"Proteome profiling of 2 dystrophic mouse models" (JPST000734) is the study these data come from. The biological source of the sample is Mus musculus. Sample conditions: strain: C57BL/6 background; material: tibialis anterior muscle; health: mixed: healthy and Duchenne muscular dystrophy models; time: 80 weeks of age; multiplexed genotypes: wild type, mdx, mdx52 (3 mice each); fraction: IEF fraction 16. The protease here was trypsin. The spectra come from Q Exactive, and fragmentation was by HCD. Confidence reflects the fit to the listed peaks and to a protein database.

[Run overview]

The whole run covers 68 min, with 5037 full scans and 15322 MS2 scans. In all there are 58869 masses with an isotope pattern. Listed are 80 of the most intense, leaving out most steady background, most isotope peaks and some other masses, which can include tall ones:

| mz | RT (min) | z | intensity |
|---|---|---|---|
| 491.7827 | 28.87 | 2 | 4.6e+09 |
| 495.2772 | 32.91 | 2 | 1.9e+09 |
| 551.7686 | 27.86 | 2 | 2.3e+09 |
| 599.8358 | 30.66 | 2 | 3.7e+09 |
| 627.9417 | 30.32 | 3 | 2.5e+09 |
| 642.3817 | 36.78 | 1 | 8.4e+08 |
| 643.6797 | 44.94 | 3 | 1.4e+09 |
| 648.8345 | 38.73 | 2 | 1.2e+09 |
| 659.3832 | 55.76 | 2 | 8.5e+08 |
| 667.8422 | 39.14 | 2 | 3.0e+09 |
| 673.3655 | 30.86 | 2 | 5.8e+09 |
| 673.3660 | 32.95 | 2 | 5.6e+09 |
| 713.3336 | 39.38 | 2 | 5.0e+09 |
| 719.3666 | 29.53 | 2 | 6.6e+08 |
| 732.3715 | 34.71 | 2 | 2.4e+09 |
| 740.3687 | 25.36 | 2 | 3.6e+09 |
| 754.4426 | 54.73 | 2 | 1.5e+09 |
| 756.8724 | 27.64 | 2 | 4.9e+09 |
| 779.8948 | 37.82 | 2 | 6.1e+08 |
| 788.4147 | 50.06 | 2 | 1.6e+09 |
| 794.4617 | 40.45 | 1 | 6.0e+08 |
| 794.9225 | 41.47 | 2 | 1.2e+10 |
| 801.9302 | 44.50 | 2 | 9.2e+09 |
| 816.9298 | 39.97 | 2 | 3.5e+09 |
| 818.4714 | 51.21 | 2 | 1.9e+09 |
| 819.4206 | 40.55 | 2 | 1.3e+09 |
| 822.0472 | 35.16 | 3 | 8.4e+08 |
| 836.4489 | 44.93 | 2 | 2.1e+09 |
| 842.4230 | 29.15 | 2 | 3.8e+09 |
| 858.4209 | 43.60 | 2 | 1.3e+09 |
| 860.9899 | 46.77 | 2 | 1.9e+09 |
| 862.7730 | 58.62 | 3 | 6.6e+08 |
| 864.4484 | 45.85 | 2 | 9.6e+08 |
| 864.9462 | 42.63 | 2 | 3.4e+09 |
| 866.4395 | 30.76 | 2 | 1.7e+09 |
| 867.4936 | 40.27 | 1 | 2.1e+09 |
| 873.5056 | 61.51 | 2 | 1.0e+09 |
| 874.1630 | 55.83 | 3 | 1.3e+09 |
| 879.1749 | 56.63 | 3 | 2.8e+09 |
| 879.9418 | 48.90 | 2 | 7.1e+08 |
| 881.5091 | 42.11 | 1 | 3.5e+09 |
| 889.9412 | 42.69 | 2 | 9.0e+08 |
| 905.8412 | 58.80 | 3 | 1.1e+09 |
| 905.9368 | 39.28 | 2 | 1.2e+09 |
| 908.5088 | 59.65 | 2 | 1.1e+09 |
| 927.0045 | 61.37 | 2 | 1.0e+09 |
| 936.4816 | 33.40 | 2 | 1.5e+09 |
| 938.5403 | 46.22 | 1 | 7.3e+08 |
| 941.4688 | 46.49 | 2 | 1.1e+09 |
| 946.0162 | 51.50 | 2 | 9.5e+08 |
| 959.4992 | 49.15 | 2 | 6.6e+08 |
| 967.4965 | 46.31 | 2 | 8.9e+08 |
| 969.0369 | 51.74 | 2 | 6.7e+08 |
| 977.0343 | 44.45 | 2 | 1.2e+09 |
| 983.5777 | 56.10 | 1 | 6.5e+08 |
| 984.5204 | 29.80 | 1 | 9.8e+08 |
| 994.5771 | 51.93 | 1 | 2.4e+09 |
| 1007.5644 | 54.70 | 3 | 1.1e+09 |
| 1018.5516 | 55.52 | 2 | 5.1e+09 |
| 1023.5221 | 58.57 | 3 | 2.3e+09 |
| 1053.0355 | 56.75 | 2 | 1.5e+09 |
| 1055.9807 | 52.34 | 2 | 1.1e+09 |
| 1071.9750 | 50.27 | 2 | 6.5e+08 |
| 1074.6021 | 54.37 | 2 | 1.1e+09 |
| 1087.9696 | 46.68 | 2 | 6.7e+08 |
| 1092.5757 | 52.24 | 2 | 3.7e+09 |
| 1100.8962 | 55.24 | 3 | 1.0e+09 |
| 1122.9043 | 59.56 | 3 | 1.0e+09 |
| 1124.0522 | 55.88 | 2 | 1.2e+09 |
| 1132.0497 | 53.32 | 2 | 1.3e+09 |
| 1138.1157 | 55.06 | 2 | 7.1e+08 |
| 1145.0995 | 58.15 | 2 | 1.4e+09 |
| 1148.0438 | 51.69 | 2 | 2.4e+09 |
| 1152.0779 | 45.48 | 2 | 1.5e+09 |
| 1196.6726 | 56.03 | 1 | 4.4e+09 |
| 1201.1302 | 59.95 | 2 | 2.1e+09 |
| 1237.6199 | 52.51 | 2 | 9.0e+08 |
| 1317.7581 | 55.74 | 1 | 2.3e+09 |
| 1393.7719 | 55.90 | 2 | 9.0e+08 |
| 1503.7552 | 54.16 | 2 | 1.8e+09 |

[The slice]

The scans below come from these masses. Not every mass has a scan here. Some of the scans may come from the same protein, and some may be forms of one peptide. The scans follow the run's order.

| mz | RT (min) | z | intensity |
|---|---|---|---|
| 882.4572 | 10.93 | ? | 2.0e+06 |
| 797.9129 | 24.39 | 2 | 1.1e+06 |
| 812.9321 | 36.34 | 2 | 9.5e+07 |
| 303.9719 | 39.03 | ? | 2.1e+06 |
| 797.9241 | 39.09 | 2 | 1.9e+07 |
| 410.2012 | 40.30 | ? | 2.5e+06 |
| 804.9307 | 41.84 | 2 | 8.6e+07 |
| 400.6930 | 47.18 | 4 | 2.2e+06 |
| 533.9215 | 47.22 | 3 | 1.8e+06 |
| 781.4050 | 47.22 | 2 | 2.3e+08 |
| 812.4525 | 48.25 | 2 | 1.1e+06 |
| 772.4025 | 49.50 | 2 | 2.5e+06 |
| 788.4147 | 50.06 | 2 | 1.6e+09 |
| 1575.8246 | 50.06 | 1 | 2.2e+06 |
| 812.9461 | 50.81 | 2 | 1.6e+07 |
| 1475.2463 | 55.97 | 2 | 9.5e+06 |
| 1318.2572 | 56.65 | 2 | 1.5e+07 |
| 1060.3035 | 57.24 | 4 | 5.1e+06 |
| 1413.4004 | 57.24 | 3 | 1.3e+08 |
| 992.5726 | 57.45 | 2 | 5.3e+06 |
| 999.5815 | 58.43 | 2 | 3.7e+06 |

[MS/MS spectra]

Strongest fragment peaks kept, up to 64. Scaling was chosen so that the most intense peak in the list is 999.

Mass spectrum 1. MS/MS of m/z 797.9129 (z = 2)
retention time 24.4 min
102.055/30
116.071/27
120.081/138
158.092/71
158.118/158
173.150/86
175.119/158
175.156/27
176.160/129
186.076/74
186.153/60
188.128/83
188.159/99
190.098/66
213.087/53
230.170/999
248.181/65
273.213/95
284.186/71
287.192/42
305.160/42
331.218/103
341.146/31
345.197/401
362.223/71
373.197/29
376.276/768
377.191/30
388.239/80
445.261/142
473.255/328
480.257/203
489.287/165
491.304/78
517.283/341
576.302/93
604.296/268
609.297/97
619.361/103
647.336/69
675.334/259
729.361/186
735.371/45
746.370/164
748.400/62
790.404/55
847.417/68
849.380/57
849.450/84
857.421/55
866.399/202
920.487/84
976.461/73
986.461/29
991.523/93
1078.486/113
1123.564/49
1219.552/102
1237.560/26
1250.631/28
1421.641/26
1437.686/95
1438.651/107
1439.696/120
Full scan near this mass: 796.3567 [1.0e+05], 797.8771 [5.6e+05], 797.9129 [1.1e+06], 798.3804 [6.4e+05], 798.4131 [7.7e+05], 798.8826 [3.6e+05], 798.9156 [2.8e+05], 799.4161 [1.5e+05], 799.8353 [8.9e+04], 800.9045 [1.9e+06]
Likeliest peptide: [TMT6plex]-DQMAATEQDK[TMT6plex]
Reliability: very high
Peaks accounted for:
mz,ion
376.276,y1 +K[TMT6plex]
491.304,y2 +D
619.361,y3 +Q
748.400,y4 +E
849.450,y5 +T
920.487,y6 +A
991.523,y7 +A
1250.631,y9 +QM
345.197,b1 +[TMT6plex]-D
473.255,b2 +Q
604.296,b3 +M
675.334,b4 +A
746.370,b5 +A
847.417,b6 +T
976.461,b7 +E
1219.552,b9 +QD
445.261,a2
576.302,a3
647.336,a4
102.055,immonium E
230.170,whole tag

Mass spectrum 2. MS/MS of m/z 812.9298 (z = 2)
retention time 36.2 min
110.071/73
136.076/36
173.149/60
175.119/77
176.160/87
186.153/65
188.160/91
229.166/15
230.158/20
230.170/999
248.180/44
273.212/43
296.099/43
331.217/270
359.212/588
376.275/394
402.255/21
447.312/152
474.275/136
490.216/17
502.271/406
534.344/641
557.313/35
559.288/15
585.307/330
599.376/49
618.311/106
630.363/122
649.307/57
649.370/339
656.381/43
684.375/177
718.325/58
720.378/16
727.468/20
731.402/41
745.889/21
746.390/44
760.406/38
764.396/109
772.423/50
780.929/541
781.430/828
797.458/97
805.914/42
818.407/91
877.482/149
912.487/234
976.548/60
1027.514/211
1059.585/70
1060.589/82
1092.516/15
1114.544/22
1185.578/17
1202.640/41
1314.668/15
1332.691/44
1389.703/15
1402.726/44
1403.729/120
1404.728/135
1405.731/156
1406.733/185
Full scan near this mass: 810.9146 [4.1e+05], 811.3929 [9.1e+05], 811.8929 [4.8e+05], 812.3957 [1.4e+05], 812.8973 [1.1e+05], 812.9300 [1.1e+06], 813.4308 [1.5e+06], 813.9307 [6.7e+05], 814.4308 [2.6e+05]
Likeliest peptide: [TMT6plex]-EE[Methyl]M[Oxidation]VLDDSAK[TMT6plex]
Reliability: high
Peaks accounted for:
mz,ion
376.275,y1 +K[TMT6plex]
447.312,y2 +A
534.344,y3 +S
649.370,y4 +D
764.396,y5 +D
877.482,y6 +L
976.548,y7 +V
359.212,b1 +[TMT6plex]-E
502.271,b2 +E[Methyl]
649.307,b3 +M[Oxidation]
746.390,y5-18
1059.585,y8-64
1202.640,y9-64
585.307,b3-64
684.375,b4-64
797.458,b5-64
912.487,b6-64
1027.514,b7-64
1114.544,b8-64
1185.578,b9-64
331.217,a1
474.275,a2
780.929,precursor-64^2+
230.170,whole tag
781.430,precursor-64^2+ M+1
1060.589,y8-64 M+1

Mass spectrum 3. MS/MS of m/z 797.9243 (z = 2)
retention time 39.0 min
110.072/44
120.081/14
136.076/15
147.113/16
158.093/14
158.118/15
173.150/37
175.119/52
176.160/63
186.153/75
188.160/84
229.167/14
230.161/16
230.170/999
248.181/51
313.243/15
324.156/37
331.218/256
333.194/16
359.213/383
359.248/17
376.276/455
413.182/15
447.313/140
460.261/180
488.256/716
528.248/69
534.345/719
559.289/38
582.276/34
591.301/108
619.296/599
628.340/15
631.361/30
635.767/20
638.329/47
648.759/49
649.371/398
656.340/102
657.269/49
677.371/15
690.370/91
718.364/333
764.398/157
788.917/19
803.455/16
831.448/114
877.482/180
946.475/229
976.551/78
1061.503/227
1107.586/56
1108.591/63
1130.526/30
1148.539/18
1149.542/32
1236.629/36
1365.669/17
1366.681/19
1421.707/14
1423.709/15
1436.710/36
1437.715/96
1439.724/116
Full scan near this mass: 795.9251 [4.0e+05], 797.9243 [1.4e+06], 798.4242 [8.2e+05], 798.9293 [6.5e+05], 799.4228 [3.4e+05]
Relative to scan 2, this peptide measures about 30.01 Da lighter. The peaks in common include scan 2's b1, y1, y2, y3, y4, y5, y6 and y7. Moved by the same mass: that scan's b3 to 619.296.
Likeliest peptide: [TMT6plex]-EEMVLDDSAK[TMT6plex]
Reliability: very high
Peaks accounted for:
mz,ion
376.276,y1 +K[TMT6plex]
447.313,y2 +A
534.345,y3 +S
649.371,y4 +D
764.398,y5 +D
877.482,y6 +L
976.551,y7 +V
1107.586,y8 +M
1236.629,y9 +E
359.213,b1 +[TMT6plex]-E
488.256,b2 +E
619.296,b3 +M
718.364,b4 +V
831.448,b5 +L
946.475,b6 +D
1061.503,b7 +D
1148.539,b8 +S
359.248,y1-17
631.361,y4-18
1130.526,b8-18
331.218,a1
460.261,a2
591.301,a3
690.370,a4
803.455,a5
788.917,precursor-18^2+
230.170,whole tag
1108.591,y8 M+1

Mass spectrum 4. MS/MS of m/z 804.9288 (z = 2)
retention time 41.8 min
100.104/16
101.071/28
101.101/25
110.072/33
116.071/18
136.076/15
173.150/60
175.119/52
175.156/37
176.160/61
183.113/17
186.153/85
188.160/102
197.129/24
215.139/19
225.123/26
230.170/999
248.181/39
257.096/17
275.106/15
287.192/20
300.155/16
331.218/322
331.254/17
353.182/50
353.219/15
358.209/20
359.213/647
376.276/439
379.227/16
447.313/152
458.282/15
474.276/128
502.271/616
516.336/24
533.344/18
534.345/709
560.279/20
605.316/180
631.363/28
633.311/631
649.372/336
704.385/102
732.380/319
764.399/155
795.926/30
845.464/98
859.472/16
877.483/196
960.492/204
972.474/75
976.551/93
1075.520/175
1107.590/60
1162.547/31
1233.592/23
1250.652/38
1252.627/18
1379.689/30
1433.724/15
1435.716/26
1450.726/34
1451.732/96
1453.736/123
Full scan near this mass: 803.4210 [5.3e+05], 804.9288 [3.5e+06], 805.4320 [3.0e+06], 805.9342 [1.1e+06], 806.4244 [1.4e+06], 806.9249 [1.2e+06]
Compared with scan 3, the neutral mass is about 14.01 Da heavier. The peaks in common include scan 3's y1, y2, y3, y4, y5, y6, y7 and y8. Shifted by that mass: scan 3's b2 to 502.271, b3 to 633.311, b4 to 732.380, b5 to 845.464, b6 to 960.492.
Likeliest peptide: [TMT6plex]-EE[Methyl]MVLDDSAK[TMT6plex]
Reliability: high
Peaks accounted for:
mz,ion
376.276,y1 +K[TMT6plex]
447.313,y2 +A
534.345,y3 +S
649.372,y4 +D
764.399,y5 +D
877.483,y6 +L
976.551,y7 +V
1107.590,y8 +M
1250.652,y9 +E[Methyl]
359.213,b1 +[TMT6plex]-E
502.271,b2 +E[Methyl]
633.311,b3 +M
732.380,b4 +V
845.464,b5 +L
960.492,b6 +D
1075.520,b7 +D
1162.547,b8 +S
1233.592,b9 +A
516.336,y3-18
631.363,y4-18
859.472,y6-18
331.218,a1
474.276,a2
605.316,a3
704.385,a4
795.926,precursor-18^2+
257.096,internal-E[Methyl]M-18
275.106,internal-E[Methyl]M
230.170,whole tag

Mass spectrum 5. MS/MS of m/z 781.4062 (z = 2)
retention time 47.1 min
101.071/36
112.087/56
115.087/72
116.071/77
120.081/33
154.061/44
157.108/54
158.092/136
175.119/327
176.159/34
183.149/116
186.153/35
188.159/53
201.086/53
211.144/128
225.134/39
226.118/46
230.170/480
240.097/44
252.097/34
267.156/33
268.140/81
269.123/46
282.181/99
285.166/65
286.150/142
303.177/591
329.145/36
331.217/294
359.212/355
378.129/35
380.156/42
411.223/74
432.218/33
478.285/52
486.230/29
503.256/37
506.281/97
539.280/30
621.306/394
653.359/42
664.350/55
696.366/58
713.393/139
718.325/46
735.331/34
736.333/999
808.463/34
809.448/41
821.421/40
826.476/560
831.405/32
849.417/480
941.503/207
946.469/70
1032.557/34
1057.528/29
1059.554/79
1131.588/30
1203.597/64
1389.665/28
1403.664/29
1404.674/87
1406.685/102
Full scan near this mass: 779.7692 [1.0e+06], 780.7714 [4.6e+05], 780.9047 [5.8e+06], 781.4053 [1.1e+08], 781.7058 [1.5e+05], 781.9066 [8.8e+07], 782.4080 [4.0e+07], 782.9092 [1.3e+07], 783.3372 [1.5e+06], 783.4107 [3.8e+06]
Likeliest peptide: [TMT6plex]-EFDDLPLAEQR
Reliability: very high
Peaks accounted for:
mz,ion
175.119,y1 +R
303.177,y2 +Q
432.218,y3 +E
503.256,y4 +A
713.393,y6 +PL
826.476,y7 +L
941.503,y8 +D
1203.597,y10 +FD
359.212,b1 +[TMT6plex]-E
506.281,b2 +F
621.306,b3 +D
736.333,b4 +D
849.417,b5 +L
946.469,b6 +P
1059.554,b7 +L
157.108,y1-18
158.092,y1-17
285.166,y2-18
286.150,y2-17
486.230,y4-17
696.366,y6-17
808.463,y7-18
809.448,y7-17
718.325,b4-18
831.405,b5-18
331.217,a1
478.285,a2
821.421,a5
183.149,internal-LP-28
201.086,internal-AE
211.144,internal-LP
282.181,internal-PLA
329.145,internal-AEQ
378.129,internal-FDD
411.223,internal-PLAE
539.280,internal-PLAEQ
101.071,immonium Q
112.087,immonium R-17
120.081,immonium F
230.170,whole tag

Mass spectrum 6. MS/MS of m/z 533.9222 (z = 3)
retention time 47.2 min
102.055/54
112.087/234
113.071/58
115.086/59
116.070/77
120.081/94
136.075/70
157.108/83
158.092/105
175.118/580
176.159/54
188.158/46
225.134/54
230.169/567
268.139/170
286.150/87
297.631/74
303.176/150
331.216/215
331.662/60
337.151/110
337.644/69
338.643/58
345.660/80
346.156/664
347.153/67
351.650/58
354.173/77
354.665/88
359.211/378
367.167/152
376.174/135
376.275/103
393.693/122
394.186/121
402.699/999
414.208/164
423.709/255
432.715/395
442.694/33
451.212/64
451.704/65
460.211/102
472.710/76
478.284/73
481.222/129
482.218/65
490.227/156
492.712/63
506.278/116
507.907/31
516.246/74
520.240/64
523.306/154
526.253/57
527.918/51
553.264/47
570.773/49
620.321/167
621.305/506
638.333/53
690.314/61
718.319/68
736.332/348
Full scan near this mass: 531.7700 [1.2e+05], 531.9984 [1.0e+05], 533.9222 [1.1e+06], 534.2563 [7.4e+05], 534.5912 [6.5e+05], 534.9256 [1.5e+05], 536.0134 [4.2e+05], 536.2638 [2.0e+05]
Compared with scan 5, this peptide measures about 37.95 Da heavier. Shared peaks include that scan's b1, b2, b3, b4, y1 and y2.
Likeliest peptide: [TMT6plex]-EFDDLPLAEQR + a calcium ion in place of two protons (+37.947 Da) (site open)
Reliability: high
Peaks accounted for:
mz,ion
175.118,y1 +R
303.176,y2 +Q
376.174,y6^2+
432.715,y7^2+ +L
490.227,y8^2+ +D
359.211,b1 +[TMT6plex]-E
506.278,b2 +F
621.305,b3 +D
736.332,b4 +D
157.108,y1-18
158.092,y1-17
286.150,y2-17
367.167,y6-18^2+
423.709,y7-18^2+
481.222,y8-18^2+
718.319,b4-18
331.216,a1
478.284,a2
527.918,precursor-18^3+
102.055,immonium E
112.087,immonium R-17
120.081,immonium F
230.169,whole tag

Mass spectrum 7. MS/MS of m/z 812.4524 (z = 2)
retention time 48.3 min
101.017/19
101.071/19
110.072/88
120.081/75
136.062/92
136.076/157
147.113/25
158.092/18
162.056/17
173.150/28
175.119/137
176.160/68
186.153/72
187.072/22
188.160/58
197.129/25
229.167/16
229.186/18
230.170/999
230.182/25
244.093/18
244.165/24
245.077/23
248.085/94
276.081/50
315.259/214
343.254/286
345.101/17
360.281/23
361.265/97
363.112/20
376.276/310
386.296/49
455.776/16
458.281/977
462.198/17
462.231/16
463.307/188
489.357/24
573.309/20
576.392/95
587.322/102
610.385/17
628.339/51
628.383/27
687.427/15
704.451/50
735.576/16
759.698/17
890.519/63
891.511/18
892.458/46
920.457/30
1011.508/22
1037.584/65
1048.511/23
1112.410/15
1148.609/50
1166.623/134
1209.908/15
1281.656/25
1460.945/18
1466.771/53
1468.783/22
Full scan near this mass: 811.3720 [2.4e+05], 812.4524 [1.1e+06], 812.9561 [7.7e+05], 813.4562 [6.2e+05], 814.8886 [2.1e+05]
Likeliest peptide: [TMT6plex]-LDEFGEQLSK[TMT6plex]
Reliability: very high
Peaks accounted for:
mz,ion
376.276,y1 +K[TMT6plex]
463.307,y2 +S
576.392,y3 +L
704.451,y4 +Q
890.519,y6 +GE
1037.584,y7 +F
1166.623,y8 +E
1281.656,y9 +D
343.254,b1 +[TMT6plex]-L
458.281,b2 +D
587.322,b3 +E
920.457,b6 +FGE
1048.511,b7 +Q
687.427,y4-17
1148.609,y8-18
315.259,a1
892.458,a6
187.072,internal-GE
245.077,internal-DE
462.198,internal-FGEQ
101.071,immonium Q
120.081,immonium F
230.170,whole tag

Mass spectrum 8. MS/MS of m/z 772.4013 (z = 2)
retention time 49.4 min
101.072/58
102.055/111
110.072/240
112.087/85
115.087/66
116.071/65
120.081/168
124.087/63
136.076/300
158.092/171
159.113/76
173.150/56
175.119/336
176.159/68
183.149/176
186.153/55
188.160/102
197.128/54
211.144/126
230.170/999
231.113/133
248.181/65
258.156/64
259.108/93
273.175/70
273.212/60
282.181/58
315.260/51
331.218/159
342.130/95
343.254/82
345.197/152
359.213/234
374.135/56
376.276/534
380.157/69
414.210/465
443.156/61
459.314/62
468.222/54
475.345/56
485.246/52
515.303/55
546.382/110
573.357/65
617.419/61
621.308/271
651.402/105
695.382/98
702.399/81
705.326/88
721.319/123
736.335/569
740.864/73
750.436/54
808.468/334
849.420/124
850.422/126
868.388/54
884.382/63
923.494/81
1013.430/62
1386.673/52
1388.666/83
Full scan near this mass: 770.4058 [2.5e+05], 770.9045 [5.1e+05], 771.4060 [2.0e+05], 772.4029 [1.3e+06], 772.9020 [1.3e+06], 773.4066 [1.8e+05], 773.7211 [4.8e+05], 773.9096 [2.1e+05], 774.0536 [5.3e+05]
Against scan 5, this peptide measures about 18.01 Da lighter. Shared peaks include that scan's b1, b3, b4, b5 and y1. Moved by the same mass: that scan's y3 to 414.210, y4 to 485.246, y6 to 695.382, y7 to 808.468, y8 to 923.494.
Likeliest peptide: [TMT6plex]-EFDDLPLAE[Dehydrated]QR
Reliability: high
Peaks accounted for:
mz,ion
175.119,y1 +R
414.210,y3 +E[Dehydrated]Q
485.246,y4 +A
695.382,y6 +PL
808.468,y7 +L
923.494,y8 +D
359.213,b1 +[TMT6plex]-E
621.308,b3 +FD
736.335,b4 +D
849.420,b5 +L
158.092,y1-17
468.222,y4-17
331.218,a1
282.181,internal-PLA
101.072,immonium Q
102.055,immonium E
112.087,immonium R-17
120.081,immonium F
230.170,whole tag
850.422,b5 M+1

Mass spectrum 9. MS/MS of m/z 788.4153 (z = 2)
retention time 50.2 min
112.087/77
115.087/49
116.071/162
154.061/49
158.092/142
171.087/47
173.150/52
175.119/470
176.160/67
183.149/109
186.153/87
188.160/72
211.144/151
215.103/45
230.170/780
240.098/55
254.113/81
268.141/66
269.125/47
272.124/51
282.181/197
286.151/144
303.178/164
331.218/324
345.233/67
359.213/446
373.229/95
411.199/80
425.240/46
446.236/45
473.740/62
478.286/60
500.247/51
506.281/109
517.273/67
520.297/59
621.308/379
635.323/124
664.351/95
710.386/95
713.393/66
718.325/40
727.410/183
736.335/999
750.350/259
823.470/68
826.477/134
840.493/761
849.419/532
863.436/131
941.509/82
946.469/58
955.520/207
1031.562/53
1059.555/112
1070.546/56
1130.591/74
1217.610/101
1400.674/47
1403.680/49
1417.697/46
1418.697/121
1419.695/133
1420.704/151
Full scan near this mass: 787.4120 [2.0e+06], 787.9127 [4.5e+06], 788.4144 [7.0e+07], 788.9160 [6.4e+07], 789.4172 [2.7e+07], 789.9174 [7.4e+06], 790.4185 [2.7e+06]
Compared with scan 5, this peptide measures about 14.02 Da heavier. Shared peaks include scan 5's b2, b3, b4, b5, b6, b7, y1 and y2. Moved by the same mass: scan 5's y3 to 446.236, y4 to 517.273, y6 to 727.410, y7 to 840.493, y8 to 955.520.
Likeliest peptide: [TMT6plex]-EFDDLPLAE[Methyl]QR
Reliability: high
Peaks accounted for:
mz,ion
175.119,y1 +R
303.178,y2 +Q
446.236,y3 +E[Methyl]
517.273,y4 +A
727.410,y6 +PL
840.493,y7 +L
955.520,y8 +D
1070.546,y9 +D
1217.610,y10 +F
359.213,b1 +[TMT6plex]-E
506.281,b2 +F
621.308,b3 +D
736.335,b4 +D
849.419,b5 +L
946.469,b6 +P
1059.555,b7 +L
1130.591,b8 +A
158.092,y1-17
286.151,y2-17
500.247,y4-17
710.386,y6-17
823.470,y7-17
718.325,b4-18
331.218,a1
478.286,a2
1031.562,a7
183.149,internal-LP-28
211.144,internal-LP
215.103,internal-AE[Methyl]
254.113,internal-E[Methyl]Q-18
272.124,internal-E[Methyl]Q
282.181,internal-PLA
425.240,internal-PLAE[Methyl]
112.087,immonium R-17
230.170,whole tag

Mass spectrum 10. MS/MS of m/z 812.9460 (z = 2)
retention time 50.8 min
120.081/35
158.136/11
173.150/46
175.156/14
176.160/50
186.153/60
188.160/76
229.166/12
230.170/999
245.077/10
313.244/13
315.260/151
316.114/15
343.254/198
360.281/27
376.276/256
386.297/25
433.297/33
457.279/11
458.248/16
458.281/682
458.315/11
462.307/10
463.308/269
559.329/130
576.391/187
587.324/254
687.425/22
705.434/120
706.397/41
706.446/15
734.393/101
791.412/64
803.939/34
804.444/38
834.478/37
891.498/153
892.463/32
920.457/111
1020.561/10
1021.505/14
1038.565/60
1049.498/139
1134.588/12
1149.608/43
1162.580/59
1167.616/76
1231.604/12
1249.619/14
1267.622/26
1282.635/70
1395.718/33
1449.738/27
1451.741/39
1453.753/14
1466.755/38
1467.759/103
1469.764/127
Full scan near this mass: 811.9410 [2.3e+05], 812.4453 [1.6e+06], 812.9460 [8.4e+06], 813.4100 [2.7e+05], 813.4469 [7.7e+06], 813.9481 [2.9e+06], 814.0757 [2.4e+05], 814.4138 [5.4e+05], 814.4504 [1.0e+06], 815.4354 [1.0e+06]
Against scan 7, this peptide measures about 0.99 Da heavier. The peaks in common include that scan's b1, b2, b3, b6, y1, y2 and y3. Moved by the same mass: scan 7's b7 to 1049.498, y4 to 705.434, y6 to 891.498, y7 to 1038.565, y8 to 1167.616.
Likeliest peptide: [TMT6plex]-LDEFGEQ[Deamidated]LSK[TMT6plex]
Reliability: very high
Peaks accounted for:
mz,ion
376.276,y1 +K[TMT6plex]
463.308,y2 +S
576.391,y3 +L
705.434,y4 +Q[Deamidated]
834.478,y5 +E
891.498,y6 +G
1038.565,y7 +F
1167.616,y8 +E
1282.635,y9 +D
343.254,b1 +[TMT6plex]-L
458.281,b2 +D
587.324,b3 +E
734.393,b4 +F
791.412,b5 +G
920.457,b6 +E
1049.498,b7 +Q[Deamidated]
1162.580,b8 +L
1249.619,b9 +S
687.425,y4-18
1020.561,y7-18
1149.608,y8-18
1231.604,b9-18
315.260,a1
559.329,a3
706.397,a4
892.463,a6
1021.505,a7
1134.588,a8
803.939,precursor-18^2+
245.077,internal-DE
316.114,internal-GEQ[Deamidated]
120.081,immonium F
230.170,whole tag
804.444,precursor-18^2+ M+1

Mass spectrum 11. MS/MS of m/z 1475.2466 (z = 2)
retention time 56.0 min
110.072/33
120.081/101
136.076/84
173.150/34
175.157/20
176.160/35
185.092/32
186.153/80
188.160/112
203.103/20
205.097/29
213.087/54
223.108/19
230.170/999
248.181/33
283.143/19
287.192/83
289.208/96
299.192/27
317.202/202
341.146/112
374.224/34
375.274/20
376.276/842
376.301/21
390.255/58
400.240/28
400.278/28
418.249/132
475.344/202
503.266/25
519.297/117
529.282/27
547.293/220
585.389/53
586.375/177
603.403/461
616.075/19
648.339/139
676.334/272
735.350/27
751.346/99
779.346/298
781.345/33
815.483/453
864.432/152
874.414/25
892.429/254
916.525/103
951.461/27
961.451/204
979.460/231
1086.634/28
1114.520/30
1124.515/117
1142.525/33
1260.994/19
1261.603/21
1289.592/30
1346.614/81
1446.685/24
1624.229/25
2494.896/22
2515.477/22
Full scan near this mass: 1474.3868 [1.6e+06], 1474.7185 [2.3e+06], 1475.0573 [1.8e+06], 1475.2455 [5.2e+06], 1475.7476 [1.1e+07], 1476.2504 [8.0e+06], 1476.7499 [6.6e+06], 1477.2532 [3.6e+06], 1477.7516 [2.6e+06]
Likeliest peptide: [TMT6plex]-STEECLSYFGVSETTGLTPDQVK[TMT6plex]
Reliability: very high
Peaks accounted for:
mz,ion
376.276,y1 +K[TMT6plex]
475.344,y2 +V
603.403,y3 +Q
815.483,y5 +PD
916.525,y6 +T
1086.634,y8 +GL
317.202,b1 +[TMT6plex]-S
418.249,b2 +T
547.293,b3 +E
676.334,b4 +E
779.346,b5 +C
892.429,b6 +L
979.460,b7 +S
1142.525,b8 +Y
1289.592,b9 +F
1346.614,b10 +G
585.389,y3-18
586.375,y3-17
400.240,b2-18
529.282,b3-18
874.414,b6-18
961.451,b7-18
1124.515,b8-18
289.208,a1
390.255,a2
519.297,a3
648.339,a4
751.346,a5
864.432,a6
951.461,a7
1261.603,a9
185.092,internal-PD-28
203.103,internal-TT
205.097,internal-FG
213.087,internal-PD
341.146,internal-PDQ
120.081,immonium F
136.076,immonium Y
230.170,whole tag

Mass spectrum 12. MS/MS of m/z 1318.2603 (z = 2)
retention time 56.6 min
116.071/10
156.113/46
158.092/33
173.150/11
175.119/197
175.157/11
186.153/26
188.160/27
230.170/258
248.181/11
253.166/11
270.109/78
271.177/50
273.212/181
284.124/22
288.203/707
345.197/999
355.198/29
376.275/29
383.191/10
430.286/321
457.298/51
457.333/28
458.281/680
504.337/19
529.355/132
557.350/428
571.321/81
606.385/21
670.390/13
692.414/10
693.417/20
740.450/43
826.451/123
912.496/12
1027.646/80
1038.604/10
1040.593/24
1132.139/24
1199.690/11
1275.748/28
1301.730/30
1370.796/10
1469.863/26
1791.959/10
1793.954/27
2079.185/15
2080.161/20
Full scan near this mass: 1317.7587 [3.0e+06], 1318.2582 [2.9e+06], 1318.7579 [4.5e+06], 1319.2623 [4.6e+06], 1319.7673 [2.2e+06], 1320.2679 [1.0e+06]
Likeliest peptide: [TMT6plex]-DIVPGDIVEVAVGDK[TMT6plex]VPADIR
Reliability: moderate
Other contenders: [TMT6plex]-DIVPGDIVEVAVGDK[TMT6plex]VPADLR - very low
Mass alone cannot separate the I and L versions.
Peaks accounted for, taking the likeliest candidate:
mz,ion
175.119,y1 +R
288.203,y2 +I
571.321,y5 +PAD
670.390,y6 +V
1027.646,y7 +K[TMT6plex]
1199.690,y9 +GD
345.197,b1 +[TMT6plex]-D
458.281,b2 +I
557.350,b3 +V
826.451,b6 +PGD
1038.604,b8 +IV
158.092,y1-17
271.177,y2-17
693.417,b5-18
430.286,a2
529.355,a3
270.109,internal-PGD
284.124,internal-PAD
383.191,internal-PGDI
457.333,internal-K[TMT6plex]V
230.170,whole tag

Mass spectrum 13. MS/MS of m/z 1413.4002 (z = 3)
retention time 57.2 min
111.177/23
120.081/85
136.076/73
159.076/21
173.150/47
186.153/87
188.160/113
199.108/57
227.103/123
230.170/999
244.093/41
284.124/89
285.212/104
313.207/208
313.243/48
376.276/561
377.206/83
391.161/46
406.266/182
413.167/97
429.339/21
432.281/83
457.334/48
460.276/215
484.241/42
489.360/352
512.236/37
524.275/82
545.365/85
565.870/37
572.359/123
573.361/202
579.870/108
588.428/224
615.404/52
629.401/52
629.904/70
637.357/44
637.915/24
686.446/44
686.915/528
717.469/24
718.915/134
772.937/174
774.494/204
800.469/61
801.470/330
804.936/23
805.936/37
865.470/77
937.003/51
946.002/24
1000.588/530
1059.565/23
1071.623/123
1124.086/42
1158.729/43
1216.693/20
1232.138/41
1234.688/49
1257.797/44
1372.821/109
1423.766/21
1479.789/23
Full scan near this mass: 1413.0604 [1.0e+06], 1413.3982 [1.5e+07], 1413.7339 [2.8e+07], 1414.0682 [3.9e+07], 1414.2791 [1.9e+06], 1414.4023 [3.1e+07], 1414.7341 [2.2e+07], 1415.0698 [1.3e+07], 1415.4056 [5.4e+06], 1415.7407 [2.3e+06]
Likeliest peptide: [TMT6plex]-M[Oxidation]FIIDK[TMT6plex]VDGDVC[Carbamidomethyl]SLNEFSITGSTYAPEGEVLK[TMT6plex]
Reliability: high
Peaks accounted for:
mz,ion
376.276,y1 +K[TMT6plex]
489.360,y2 +L
588.428,y3 +V
717.469,y4 +E
774.494,y5 +G
1000.588,y7 +PE
1071.623,y8 +A
1234.688,y9 +Y
1479.789,y12 +GST
377.206,b1 +[TMT6plex]-M[Oxidation]
524.275,b2 +F
637.357,b3 +I
865.470,b5 +ID
718.915,b8^2+ +K[TMT6plex]VD
804.936,b10^2+ +GD
460.276,b2-64
573.361,b3-64
686.446,b4-64
801.470,b5-64
1158.729,b6-64
1257.797,b7-64
1372.821,b8-64
284.124,internal-PEG
391.161,internal-NEF
413.167,internal-PEGE
512.236,internal-PEGEV
572.359,internal-DK[TMT6plex]V
120.081,immonium F
136.076,immonium Y
230.170,whole tag

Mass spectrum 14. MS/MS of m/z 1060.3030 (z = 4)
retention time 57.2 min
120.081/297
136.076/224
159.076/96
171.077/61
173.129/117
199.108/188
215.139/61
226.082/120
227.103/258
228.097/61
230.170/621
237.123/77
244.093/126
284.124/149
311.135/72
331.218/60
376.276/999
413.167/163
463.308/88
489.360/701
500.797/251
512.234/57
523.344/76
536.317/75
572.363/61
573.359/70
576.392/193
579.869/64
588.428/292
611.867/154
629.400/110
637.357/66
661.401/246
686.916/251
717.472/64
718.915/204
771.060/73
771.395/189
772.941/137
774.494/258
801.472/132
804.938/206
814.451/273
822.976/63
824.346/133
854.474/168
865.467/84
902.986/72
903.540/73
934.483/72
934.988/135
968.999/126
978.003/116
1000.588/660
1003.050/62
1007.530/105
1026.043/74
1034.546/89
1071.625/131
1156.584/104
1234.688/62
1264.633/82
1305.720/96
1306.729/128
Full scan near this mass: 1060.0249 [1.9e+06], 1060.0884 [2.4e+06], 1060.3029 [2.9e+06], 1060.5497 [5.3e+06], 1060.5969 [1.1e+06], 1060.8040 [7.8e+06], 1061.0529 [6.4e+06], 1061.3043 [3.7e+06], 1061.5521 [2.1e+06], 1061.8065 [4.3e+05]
Same neutral mass as scan 13, in a different charge state and at about the same time. The peaks in common include that scan's y1, y2, y3, y4, y5, y7, y8 and y9.
Likeliest peptide: [TMT6plex]-M[Oxidation]FIIDK[TMT6plex]VDGDVC[Carbamidomethyl]SLNEFSITGSTYAPEGEVLK[TMT6plex]
Reliability: very high
Peaks accounted for:
mz,ion
376.276,y1 +K[TMT6plex]
489.360,y2 +L
588.428,y3 +V
717.472,y4 +E
774.494,y5 +G
903.540,y6 +E
1000.588,y7 +P
500.797,y7^2+
1071.625,y8 +A
536.317,y8^2+
1234.688,y9 +Y
637.357,b3 +[TMT6plex]-M[Oxidation]FI
865.467,b5 +ID
611.867,b6^2+ +K[TMT6plex]
661.401,b7^2+ +V
718.915,b8^2+ +D
804.938,b10^2+ +GD
854.474,b11^2+ +V
934.483,b12^2+ +C[Carbamidomethyl]
978.003,b13^2+ +S
1034.546,b14^2+ +L
573.359,b3-64
801.472,b5-64
968.999,b13-18^2+
1264.633,b18-17^2+
159.076,internal-TG
199.108,internal-PE-28
215.139,internal-IT
226.082,internal-NE-18
227.103,internal-PE
244.093,internal-NE
284.124,internal-PEG
413.167,internal-PEGE
512.234,internal-PEGEV
572.363,internal-DK[TMT6plex]V
120.081,immonium F
136.076,immonium Y
230.170,whole tag
934.988,b12^2+ M+1

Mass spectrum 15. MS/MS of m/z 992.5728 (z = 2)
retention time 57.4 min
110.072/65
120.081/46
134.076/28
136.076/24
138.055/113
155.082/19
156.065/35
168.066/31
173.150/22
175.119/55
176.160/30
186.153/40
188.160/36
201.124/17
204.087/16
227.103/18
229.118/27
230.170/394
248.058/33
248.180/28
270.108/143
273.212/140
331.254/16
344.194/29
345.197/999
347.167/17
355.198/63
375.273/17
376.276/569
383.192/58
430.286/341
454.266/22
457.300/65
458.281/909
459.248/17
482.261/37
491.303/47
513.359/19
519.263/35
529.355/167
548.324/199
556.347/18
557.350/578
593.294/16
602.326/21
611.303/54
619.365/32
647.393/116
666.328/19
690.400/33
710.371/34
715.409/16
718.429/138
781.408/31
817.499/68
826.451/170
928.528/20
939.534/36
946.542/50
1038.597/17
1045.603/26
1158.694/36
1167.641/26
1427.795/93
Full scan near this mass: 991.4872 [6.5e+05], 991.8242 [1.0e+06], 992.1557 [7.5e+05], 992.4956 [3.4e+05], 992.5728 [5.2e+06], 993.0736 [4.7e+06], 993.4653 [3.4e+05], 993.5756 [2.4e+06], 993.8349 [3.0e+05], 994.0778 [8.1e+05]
Likeliest peptide: [TMT6plex]-DIVPGDIVEVAVGDK[TMT6plex]
Reliability: very high
Peaks accounted for:
mz,ion
376.276,y1 +K[TMT6plex]
491.303,y2 +D
548.324,y3 +G
647.393,y4 +V
718.429,y5 +A
817.499,y6 +V
946.542,y7 +E
1045.603,y8 +V
1158.694,y9 +I
1427.795,y12 +PGD
345.197,b1 +[TMT6plex]-D
458.281,b2 +I
557.350,b3 +V
826.451,b6 +PGD
939.534,b7 +I
1038.597,b8 +V
1167.641,b9 +E
928.528,y7-18
430.286,a2
529.355,a3
155.082,internal-PG
201.124,internal-DI-28
229.118,internal-DI
270.108,internal-PGD
383.192,internal-PGDI
482.261,internal-PGDIV
611.303,internal-PGDIVE
230.170,whole tag

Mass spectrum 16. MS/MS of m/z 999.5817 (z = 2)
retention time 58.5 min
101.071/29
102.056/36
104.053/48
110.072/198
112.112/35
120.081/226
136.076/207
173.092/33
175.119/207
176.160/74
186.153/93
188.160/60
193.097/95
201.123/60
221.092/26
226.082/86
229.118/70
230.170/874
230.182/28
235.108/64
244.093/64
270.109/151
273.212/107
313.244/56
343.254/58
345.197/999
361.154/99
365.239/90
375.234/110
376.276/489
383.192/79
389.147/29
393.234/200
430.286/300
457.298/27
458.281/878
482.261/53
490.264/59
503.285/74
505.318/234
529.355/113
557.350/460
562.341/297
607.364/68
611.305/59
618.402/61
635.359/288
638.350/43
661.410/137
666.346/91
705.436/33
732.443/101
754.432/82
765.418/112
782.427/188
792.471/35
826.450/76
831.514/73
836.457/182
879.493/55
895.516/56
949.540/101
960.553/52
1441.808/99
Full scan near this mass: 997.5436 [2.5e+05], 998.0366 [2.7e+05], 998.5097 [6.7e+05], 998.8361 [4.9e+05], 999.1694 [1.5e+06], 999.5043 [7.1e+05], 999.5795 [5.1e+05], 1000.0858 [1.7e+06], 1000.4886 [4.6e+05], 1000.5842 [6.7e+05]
Likeliest peptide: none found

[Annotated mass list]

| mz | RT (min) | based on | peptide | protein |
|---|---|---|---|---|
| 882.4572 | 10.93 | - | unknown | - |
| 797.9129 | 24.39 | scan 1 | [TMT6plex]-DQMAATEQDK[TMT6plex] | Atp2a1 |
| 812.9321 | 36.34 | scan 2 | [TMT6plex]-EE[Methyl]M[Oxidation]VLDDSAK[TMT6plex] | Atp2a1 |
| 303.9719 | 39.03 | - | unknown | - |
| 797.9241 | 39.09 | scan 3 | [TMT6plex]-EEMVLDDSAK[TMT6plex] | Atp2a1 |
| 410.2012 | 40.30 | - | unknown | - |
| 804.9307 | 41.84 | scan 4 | [TMT6plex]-EE[Methyl]MVLDDSAK[TMT6plex] | Atp2a1 |
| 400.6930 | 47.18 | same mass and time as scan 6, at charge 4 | [TMT6plex]-EFDDLPLAEQR + a calcium ion in place of two protons (+37.947 Da) (site open) | Atp2a1 |
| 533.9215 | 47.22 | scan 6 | [TMT6plex]-EFDDLPLAEQR, carrying a calcium ion in place of two protons (+37.947 Da) at an undetermined site | Atp2a1 |
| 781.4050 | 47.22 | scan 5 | [TMT6plex]-EFDDLPLAEQR | Atp2a1 |
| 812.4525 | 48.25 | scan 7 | [TMT6plex]-LDEFGEQLSK[TMT6plex] | Atp2a1 (or a close relative) |
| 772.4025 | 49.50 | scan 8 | [TMT6plex]-EFDDLPLAE[Dehydrated]QR | Atp2a1 |
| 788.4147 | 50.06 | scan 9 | [TMT6plex]-EFDDLPLAE[Methyl]QR | Atp2a1 |
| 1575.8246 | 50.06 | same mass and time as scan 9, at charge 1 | [TMT6plex]-EFDDLPLAE[Methyl]QR | Atp2a1 |
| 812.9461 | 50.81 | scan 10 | [TMT6plex]-LDEFGEQ[Deamidated]LSK[TMT6plex] | Atp2a1 (or a close relative) |
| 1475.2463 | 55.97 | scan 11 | [TMT6plex]-STEECLSYFGVSETTGLTPDQVK[TMT6plex] | Atp2a1 |
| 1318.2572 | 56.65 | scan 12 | [TMT6plex]-DIVPGDIVEVAVGDK[TMT6plex]VPADIR (I or L uncertain) | Atp2a1 (or a close relative) |
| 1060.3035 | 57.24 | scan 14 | [TMT6plex]-M[Oxidation]FIIDK[TMT6plex]VDGDVC[Carbamidomethyl]SLNEFSITGSTYAPEGEVLK[TMT6plex] | Atp2a1 |
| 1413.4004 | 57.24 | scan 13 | [TMT6plex]-M[Oxidation]FIIDK[TMT6plex]VDGDVC[Carbamidomethyl]SLNEFSITGSTYAPEGEVLK[TMT6plex] | Atp2a1 |
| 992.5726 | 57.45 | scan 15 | [TMT6plex]-DIVPGDIVEVAVGDK[TMT6plex] | Atp2a1 (or a close relative) |
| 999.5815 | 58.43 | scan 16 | unknown | - |

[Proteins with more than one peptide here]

- Scans 1, 2, 3, 4, 5, 6, 7, 8, 9, 10, 11, 12, 13, 14 and 15: 8 peptides of Sarcoplasmic/endoplasmic reticulum calcium ATPase 1 (Atp2a1, Q8R429). These scans cover residues 8-30, 144-164, 237-246, 253-262, 366-397, 574-583 and 657-667 of its 994 residues. 3 of the peptides could also come from a close relative.